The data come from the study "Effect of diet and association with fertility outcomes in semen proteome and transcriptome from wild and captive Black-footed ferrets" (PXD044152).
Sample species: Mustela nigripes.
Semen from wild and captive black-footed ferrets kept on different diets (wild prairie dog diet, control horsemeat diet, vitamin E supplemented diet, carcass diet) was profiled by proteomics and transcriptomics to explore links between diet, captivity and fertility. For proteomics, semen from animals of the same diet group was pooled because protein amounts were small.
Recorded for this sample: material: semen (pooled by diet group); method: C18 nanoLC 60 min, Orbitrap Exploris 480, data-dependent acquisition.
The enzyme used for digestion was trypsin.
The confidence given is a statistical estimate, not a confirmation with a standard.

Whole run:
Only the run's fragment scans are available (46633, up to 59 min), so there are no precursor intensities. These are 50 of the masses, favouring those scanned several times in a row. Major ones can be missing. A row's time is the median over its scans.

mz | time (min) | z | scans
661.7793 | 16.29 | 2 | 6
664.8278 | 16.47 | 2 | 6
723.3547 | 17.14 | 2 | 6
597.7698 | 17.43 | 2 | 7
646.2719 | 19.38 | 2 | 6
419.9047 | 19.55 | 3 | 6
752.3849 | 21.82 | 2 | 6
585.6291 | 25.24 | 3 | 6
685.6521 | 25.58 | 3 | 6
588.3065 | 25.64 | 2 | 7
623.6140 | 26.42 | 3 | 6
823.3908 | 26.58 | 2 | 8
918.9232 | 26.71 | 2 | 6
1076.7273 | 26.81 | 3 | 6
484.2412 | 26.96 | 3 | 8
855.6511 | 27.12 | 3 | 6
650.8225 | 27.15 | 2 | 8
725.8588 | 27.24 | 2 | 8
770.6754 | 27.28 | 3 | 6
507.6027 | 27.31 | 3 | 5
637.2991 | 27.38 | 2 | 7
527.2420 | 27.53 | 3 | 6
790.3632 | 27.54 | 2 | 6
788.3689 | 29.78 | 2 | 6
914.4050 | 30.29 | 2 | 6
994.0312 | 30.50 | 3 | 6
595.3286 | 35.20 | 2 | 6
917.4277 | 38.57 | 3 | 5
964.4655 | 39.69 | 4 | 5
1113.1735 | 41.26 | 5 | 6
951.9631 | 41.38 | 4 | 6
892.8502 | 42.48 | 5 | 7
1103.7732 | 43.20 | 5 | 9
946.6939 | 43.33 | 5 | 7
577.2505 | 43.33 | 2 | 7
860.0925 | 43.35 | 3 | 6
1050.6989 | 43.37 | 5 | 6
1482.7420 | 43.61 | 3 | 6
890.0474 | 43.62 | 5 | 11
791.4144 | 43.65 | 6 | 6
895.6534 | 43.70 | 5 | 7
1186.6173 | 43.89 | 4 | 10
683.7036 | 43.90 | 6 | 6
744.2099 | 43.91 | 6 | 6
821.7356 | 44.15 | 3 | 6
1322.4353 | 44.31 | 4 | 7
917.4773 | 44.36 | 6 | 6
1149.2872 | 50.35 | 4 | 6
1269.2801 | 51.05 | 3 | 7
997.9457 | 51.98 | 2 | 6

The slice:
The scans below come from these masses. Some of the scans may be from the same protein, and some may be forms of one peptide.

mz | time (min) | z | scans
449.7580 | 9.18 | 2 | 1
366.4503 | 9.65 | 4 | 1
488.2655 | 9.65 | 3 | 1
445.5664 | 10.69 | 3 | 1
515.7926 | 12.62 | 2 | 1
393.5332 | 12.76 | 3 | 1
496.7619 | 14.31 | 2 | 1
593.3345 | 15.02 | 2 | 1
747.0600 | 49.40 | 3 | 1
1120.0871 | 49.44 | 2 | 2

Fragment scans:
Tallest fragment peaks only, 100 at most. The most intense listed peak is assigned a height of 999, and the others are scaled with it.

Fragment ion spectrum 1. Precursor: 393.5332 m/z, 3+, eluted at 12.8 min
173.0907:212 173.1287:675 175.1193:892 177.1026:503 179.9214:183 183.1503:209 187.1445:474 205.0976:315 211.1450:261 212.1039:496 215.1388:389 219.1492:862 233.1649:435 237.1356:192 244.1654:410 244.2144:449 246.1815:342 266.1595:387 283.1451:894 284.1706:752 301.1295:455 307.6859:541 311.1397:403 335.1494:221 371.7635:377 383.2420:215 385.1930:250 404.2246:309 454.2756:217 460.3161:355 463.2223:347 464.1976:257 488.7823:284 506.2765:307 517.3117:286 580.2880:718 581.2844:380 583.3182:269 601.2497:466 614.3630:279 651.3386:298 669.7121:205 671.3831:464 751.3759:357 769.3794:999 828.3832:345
Peptide: YFVGEEAVHK
Est. probability: 0.99
Other possibilities: -
From: Actin-related protein T2 (ACTRT2, M3Z8W5, Mustela putorius)
Assignments:
266.1595: y2-H2O
283.1451: a2
284.1706: y2
311.1397: b2
383.2420: y3
385.1930: y7++
454.2756: y4
583.3182: y5
751.3759: y7-H2O
769.3794: y7

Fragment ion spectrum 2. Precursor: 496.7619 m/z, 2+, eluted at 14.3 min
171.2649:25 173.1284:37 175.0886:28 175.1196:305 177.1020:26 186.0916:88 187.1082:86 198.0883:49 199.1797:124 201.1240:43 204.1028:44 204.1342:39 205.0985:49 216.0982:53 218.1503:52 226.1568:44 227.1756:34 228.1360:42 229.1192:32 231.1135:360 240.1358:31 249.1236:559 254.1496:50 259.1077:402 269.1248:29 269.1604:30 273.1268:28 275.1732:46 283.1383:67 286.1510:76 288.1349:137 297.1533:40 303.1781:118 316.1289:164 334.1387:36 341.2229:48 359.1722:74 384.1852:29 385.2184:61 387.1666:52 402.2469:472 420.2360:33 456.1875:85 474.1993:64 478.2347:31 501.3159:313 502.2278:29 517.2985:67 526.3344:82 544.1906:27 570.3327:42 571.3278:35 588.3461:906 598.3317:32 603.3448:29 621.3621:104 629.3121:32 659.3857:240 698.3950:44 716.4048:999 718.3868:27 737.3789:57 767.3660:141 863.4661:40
Peptide: EFGASVVQR
Est. probability: 0.99
Other possibilities: -
From: Actin-related protein T2 (ACTRT2, M3Z8W5, Mustela putorius)
Assignments:
175.1196: y1
177.1020: internal FG-CO
187.1082: internal SV
198.0883: internal GAS-H2O
205.0985: internal FG
216.0982: internal GAS
228.1360: internal VQ
249.1236: a2
259.1077: b2-H2O
286.1510: y2-NH3
303.1781: y2
316.1289: b3-H2O
334.1387: b3
385.2184: y3-NH3
387.1666: b4-H2O
402.2469: y3
474.1993: b5-H2O
501.3159: y4
570.3327: y5-H2O
571.3278: y5-NH3
588.3461: y5
659.3857: y6
698.3950: y7-H2O
716.4048: y7
863.4661: y8

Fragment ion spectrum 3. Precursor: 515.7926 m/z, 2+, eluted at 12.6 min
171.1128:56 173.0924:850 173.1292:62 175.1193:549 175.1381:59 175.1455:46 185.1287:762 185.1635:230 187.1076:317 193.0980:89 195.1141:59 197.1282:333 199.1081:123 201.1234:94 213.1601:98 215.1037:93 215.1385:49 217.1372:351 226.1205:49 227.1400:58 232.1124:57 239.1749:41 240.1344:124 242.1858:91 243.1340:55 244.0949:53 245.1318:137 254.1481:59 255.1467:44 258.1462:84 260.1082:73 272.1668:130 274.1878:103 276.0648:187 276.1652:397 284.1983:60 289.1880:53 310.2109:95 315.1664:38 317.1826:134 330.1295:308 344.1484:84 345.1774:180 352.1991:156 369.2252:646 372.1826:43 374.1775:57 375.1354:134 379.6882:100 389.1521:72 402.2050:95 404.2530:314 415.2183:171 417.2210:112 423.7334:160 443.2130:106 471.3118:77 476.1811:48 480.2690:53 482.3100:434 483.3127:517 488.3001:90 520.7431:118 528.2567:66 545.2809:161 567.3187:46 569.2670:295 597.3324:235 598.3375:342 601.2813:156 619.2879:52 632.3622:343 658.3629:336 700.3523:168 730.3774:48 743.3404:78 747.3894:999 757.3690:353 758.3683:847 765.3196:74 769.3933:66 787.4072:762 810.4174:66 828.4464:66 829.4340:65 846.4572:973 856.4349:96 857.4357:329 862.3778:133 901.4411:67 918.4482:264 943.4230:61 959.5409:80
Peptide: ALVDDIKEK
Est. probability: 0.95
Other possibilities: -
From: Actin-related protein T2 (ACTRT2, M3Z8W5, Mustela putorius)
Assignments:
185.1287: b2
258.1462: y2-H2O
284.1983: b3
330.1295: internal VDD
344.1484: internal DDI
404.2530: y3
415.2183: y7-NH3++
423.7334: y7++
443.2130: internal LVDD
632.3622: y5
747.3894: y6
828.4464: y7-H2O
829.4340: y7-NH3
846.4572: y7
959.5409: y8
Another precursor seems to contribute: LMELQNQR/2 at m/z 516.27, with y1 175.1193, b2 245.1318, b3 374.1775, y3 417.2210, y4 545.2809, y5 658.3629, y6 787.4072, y7 918.4482

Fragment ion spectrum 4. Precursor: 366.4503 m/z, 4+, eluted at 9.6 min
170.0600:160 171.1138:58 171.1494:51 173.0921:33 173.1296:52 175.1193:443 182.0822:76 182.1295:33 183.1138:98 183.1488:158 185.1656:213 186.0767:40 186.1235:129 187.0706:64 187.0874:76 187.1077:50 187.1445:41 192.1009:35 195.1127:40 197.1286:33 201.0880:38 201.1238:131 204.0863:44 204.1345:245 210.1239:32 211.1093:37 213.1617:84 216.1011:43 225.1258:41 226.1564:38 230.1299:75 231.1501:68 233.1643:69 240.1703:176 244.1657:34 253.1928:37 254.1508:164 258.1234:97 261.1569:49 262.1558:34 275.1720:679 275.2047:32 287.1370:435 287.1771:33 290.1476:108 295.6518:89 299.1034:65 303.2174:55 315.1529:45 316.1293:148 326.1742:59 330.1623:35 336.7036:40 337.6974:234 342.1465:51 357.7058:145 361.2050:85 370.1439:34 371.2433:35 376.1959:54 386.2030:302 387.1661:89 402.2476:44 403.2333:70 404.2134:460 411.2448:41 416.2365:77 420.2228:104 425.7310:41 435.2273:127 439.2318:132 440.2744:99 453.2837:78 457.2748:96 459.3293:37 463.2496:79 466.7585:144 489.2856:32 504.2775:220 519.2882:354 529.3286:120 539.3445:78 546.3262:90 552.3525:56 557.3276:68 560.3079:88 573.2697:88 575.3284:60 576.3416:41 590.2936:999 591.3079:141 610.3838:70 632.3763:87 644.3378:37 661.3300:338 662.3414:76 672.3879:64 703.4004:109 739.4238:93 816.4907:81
Peptide: KYFVGEEAVHKR
Est. probability: 0.90
Other possibilities: -
From: Actin-related protein T2 (ACTRT2, M3Z8W5, Mustela putorius)
Assignments:
175.1193: y1
204.1345: y5+++
303.2174: y2
361.2050: y6-H2O++
411.2448: a3
425.7310: y7-H2O++
439.2318: b3
440.2744: y3
463.2496: y8++
504.2775: y9-NH3++
539.3445: y4
610.3838: y5
739.4238: y6

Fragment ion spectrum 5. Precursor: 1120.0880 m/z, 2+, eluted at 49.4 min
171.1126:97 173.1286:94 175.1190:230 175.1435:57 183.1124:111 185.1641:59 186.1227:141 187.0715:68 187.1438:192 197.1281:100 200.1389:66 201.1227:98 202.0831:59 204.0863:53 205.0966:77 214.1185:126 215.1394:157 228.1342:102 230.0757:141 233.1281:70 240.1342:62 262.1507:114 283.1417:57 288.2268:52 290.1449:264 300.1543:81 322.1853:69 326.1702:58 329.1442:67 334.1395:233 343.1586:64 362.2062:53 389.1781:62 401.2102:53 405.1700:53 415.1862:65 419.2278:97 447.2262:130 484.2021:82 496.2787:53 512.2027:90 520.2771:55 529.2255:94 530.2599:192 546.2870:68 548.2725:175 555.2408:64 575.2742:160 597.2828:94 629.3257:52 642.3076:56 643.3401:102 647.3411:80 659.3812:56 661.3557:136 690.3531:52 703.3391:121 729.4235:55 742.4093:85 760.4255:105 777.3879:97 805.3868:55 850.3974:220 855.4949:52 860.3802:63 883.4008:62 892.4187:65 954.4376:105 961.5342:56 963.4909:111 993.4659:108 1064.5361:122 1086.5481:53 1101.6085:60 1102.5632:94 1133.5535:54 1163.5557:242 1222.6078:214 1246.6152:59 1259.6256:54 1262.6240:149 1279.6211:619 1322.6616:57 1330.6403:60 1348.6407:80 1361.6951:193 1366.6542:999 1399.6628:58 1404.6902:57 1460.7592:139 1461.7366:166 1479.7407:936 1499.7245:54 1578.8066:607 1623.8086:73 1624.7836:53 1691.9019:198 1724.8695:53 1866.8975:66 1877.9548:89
Peptide: TLFGEIVLSGGTTLFQGLDDR
Est. probability: 0.99
Other possibilities: -
From: Actin-related protein T2 (ACTRT2, M3Z8W5, Mustela putorius)
Assignments:
171.1126: internal GL
173.1286: internal LS-CO
175.1190: y1
183.1124: internal LS-H2O
187.0715: internal GE
187.1438: a2
197.1281: b2-H2O
201.1227: internal LS
202.0831: internal SGG
205.0966: internal FG
215.1394: b2
290.1449: y2
300.1543: internal GEI
334.1395: internal FGE
362.2062: b3
405.1700: y3
419.2278: b4
447.2262: internal LFGE
520.2771: a5
530.2599: b5-H2O
548.2725: b5
575.2742: y5
643.3401: b6-H2O
661.3557: b6
703.3391: y6
742.4093: b7-H2O
760.4255: b7
850.3974: y7
855.4949: b8-H2O
963.4909: y8
1064.5361: y9
1222.6078: y11
1279.6211: y12
1348.6407: y13-H2O
1366.6542: y13
1461.7366: y14-H2O
1479.7407: y14
1578.8066: y15
1691.9019: y16
1877.9548: y18
Another precursor seems to contribute: DNVANTYVVVGITSWGVGC[Carbamidomethyl]AR/2 at m/z 1119.56, with b2 230.0757, b3 329.1442, y11 1163.5557, y12 1262.6240, y13 1361.6951, y14 1460.7592, y16 1724.8695

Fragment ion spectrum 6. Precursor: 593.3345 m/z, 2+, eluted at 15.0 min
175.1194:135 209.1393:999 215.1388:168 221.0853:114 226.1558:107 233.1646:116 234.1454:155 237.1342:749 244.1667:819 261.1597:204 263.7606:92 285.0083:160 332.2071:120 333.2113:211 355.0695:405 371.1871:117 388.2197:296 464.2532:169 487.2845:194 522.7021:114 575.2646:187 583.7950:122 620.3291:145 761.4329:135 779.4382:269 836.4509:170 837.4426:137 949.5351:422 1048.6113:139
Peptide: HVISSVVGYPK
Est. probability: 0.99
Other possibilities: -
From: Actin-related protein T2 (ACTRT2, M3Z8W5, Mustela putorius)
Assignments:
209.1393: a2
226.1558: y2-H2O
237.1342: b2
244.1667: y2
332.2071: b3-H2O
464.2532: y4
761.4329: b8-H2O
779.4382: b8
836.4509: y8
949.5351: y9
1048.6113: y10

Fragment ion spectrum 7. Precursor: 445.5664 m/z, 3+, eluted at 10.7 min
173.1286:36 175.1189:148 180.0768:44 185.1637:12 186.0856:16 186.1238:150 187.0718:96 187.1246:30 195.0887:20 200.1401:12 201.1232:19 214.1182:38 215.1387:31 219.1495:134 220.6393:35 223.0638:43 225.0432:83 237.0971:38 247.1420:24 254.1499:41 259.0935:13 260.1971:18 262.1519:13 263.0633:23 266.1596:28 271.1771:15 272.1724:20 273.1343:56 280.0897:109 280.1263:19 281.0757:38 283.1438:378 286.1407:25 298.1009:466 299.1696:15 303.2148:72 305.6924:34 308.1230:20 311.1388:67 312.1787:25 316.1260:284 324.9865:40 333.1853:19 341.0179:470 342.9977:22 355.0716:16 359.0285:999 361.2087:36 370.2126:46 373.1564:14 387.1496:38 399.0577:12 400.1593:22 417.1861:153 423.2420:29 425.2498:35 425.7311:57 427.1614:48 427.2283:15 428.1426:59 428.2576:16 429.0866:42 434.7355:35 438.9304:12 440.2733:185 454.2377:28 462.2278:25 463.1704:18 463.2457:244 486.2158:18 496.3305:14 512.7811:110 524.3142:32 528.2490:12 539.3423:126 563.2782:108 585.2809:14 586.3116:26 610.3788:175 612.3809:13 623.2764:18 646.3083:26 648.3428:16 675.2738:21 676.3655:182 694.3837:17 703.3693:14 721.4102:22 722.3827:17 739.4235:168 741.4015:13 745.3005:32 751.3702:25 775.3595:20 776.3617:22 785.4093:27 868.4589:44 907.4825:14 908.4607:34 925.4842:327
Relative to scan 4, this peptide measures about 128.09 Da lighter. Shared peaks include that scan's y1, y2, y3, y4, y5, y6 and y8++. Shifted by that mass: that scan's b3 to 311.1388 (b2 here).
Peptide: YFVGEEAVHKR
Est. probability: 0.99
Other possibilities: -
From: Actin-related protein T2 (ACTRT2, M3Z8W5, Mustela putorius)
Assignments:
175.1189: y1
220.6393: y3++
283.1438: a2
286.1407: internal VGE
303.2148: y2
305.6924: y5++
311.1388: b2
361.2087: y6-H2O++
370.2126: y6++
387.1496: internal GEEA
423.2420: y3-NH3
425.7311: y7-H2O++
434.7355: y7++
440.2733: y3
454.2377: y8-H2O++
463.2457: y8++
512.7811: y9++
539.3423: y4
586.3116: y10++
610.3788: y5
721.4102: y6-H2O
739.4235: y6
868.4589: y7
907.4825: y8-H2O
908.4607: y8-NH3
925.4842: y8

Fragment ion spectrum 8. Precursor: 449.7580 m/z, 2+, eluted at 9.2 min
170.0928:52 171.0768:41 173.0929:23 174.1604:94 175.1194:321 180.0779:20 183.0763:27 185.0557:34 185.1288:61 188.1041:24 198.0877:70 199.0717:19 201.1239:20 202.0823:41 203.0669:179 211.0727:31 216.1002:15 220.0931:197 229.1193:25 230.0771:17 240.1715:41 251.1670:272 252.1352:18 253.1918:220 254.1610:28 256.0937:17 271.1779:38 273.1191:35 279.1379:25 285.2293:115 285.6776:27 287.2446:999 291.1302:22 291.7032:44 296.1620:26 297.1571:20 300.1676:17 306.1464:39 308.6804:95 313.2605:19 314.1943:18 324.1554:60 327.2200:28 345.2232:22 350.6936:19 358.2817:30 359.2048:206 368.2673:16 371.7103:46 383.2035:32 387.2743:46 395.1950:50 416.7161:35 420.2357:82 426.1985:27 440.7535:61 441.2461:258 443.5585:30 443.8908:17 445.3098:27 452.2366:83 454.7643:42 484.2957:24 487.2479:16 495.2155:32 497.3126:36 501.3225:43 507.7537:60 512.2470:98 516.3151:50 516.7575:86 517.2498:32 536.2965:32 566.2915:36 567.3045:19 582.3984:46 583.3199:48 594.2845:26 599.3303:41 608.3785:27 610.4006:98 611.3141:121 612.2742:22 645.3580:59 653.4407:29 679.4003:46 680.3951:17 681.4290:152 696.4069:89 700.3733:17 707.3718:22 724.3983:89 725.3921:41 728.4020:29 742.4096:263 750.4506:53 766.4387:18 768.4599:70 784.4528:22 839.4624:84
Peptide: RPEEVLR
Est. probability: 0.99
Other possibilities: -
From: Actin-related protein T2 (ACTRT2, M3Z8W5, Mustela putorius)
Assignments:
175.1194: y1
254.1610: b2
271.1779: y2-NH3
297.1571: b5-H2O++
371.7103: y6++
383.2035: b3
387.2743: y3
440.7535: precursor-H2O++
441.2461: precursor-NH3++
495.2155: b4-NH3
512.2470: b4
516.3151: y4
583.3199: a5
594.2845: b5-NH3
611.3141: b5
645.3580: y5
696.4069: a6
707.3718: b6-NH3
724.3983: b6
725.3921: y6-NH3
742.4096: y6

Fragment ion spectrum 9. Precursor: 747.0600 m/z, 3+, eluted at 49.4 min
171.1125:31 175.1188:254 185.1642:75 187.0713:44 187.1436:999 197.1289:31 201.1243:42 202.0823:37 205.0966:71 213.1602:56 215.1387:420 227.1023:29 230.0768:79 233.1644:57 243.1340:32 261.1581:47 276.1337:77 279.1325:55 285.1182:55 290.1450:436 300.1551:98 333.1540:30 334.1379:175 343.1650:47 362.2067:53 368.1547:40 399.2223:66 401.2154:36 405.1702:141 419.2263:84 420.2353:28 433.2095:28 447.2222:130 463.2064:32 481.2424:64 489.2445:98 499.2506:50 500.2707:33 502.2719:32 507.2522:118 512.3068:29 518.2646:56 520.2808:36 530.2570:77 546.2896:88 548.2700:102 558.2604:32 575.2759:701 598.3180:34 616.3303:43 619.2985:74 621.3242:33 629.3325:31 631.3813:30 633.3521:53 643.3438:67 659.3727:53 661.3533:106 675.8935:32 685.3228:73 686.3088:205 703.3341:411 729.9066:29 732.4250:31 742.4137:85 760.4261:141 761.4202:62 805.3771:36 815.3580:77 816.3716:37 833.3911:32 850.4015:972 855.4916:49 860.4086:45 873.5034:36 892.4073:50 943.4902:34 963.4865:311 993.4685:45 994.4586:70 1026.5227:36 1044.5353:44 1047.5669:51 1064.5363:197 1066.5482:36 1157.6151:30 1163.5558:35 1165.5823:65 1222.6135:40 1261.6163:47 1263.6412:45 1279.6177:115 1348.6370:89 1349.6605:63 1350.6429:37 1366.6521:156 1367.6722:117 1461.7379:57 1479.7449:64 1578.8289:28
The same neutral mass as scan 5, in a different charge state and at about the same time. Recurring here: that scan's y7, y8, y9, y11, y12, y13, y14 and y15.
Peptide: TLFGEIVLSGGTTLFQGLDDR
Est. probability: 0.99
Other possibilities: -
From: Actin-related protein T2 (ACTRT2, M3Z8W5, Mustela putorius)
Assignments:
171.1125: internal GL
175.1188: y1
185.1642: internal IV-CO
187.0713: internal GE
187.1436: a2
197.1289: b2-H2O
201.1243: internal LS
202.0823: internal SGG
205.0966: internal FG
213.1602: internal IV
215.1387: b2
233.1644: internal LF-CO
243.1340: internal EI
261.1581: internal LF
276.1337: internal FQ
279.1325: y5-H2O++
290.1450: y2
300.1551: internal GEI
333.1540: internal FQG
334.1379: internal FGE
343.1650: y6-H2O++
362.2067: b3
399.2223: internal GEIV
401.2154: b4-H2O
405.1702: y3
419.2263: b4
447.2222: internal LFGE
530.2570: b5-H2O
548.2700: b5
575.2759: y5
643.3438: b6-H2O
661.3533: b6
685.3228: y6-H2O
686.3088: y6-NH3
703.3341: y6
732.4250: a7
742.4137: b7-H2O
760.4261: b7
850.4015: y7
855.4916: b8-H2O
873.5034: b8
963.4865: y8
1064.5363: y9
1157.6151: b12-H2O
1165.5823: y10
1222.6135: y11
1261.6163: y12-H2O
1279.6177: y12
1348.6370: y13-H2O
1366.6521: y13
1461.7379: y14-H2O
1479.7449: y14
1578.8289: y15
Another precursor seems to contribute: DNVANTYVVVGITSWGVGC[Carbamidomethyl]AR/3 at m/z 746.70, with b2 230.0768, y4 463.2064, y6 619.2985, y7 805.3771, y8 892.4073, y11 1163.5558

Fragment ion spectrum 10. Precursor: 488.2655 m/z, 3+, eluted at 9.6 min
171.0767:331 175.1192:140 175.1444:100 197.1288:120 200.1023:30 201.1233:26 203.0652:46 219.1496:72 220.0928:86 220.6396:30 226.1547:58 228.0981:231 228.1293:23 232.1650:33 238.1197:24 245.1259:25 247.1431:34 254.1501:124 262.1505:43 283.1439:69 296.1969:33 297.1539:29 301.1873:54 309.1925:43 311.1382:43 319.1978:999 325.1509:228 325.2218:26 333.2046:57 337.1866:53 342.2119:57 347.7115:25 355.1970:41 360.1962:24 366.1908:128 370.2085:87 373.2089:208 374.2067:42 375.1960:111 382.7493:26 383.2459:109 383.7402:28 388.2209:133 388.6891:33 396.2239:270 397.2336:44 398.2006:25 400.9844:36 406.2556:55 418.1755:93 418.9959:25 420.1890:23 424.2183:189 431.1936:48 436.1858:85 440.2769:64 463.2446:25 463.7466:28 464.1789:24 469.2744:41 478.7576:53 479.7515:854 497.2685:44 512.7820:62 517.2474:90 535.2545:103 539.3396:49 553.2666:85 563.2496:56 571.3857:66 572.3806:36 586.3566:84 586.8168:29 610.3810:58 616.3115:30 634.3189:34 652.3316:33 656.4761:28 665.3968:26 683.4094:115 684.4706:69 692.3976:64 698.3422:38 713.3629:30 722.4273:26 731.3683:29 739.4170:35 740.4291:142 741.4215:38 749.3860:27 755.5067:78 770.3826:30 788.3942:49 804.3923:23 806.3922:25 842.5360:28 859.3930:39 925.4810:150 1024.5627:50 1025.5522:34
The same neutral mass as scan 4, in a different charge state and at about the same time. The peaks in common include that scan's y1, y3, y4, y5, y6 and y8++.
Peptide: KYFVGEEAVHKR
Est. probability: 0.90
Other possibilities: -
From: Actin-related protein T2 (ACTRT2, M3Z8W5, Mustela putorius)
Assignments:
175.1192: y1
220.6396: y3++
370.2085: y6++
440.2769: y3
463.2446: y8++
463.7466: y8++ 13C
512.7820: y9++
539.3396: y4
610.3810: y5
739.4170: y6
925.4810: y8
1024.5627: y9

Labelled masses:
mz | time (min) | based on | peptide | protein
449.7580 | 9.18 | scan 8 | RPEEVLR | ACTRT2
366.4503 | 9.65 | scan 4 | KYFVGEEAVHKR | ACTRT2
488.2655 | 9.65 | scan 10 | KYFVGEEAVHKR | ACTRT2
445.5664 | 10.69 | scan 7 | YFVGEEAVHKR | ACTRT2
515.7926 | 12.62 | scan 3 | ALVDDIKEK | ACTRT2
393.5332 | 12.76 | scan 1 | YFVGEEAVHK | ACTRT2
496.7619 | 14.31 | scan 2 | EFGASVVQR | ACTRT2
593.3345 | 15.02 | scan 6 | HVISSVVGYPK | ACTRT2
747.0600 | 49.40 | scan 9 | TLFGEIVLSGGTTLFQGLDDR | ACTRT2
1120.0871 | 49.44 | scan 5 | TLFGEIVLSGGTTLFQGLDDR | ACTRT2

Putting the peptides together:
- Scans 1, 2, 3, 4, 5, 6, 7, 8, 9 and 10: 8 peptides of Actin-related protein T2 (ACTRT2, M3Z8W5, Mustela putorius). These scans cover residues 33-43, 55-66, 211-219, 234-240, 294-314 and 366-374 of its 377 residues.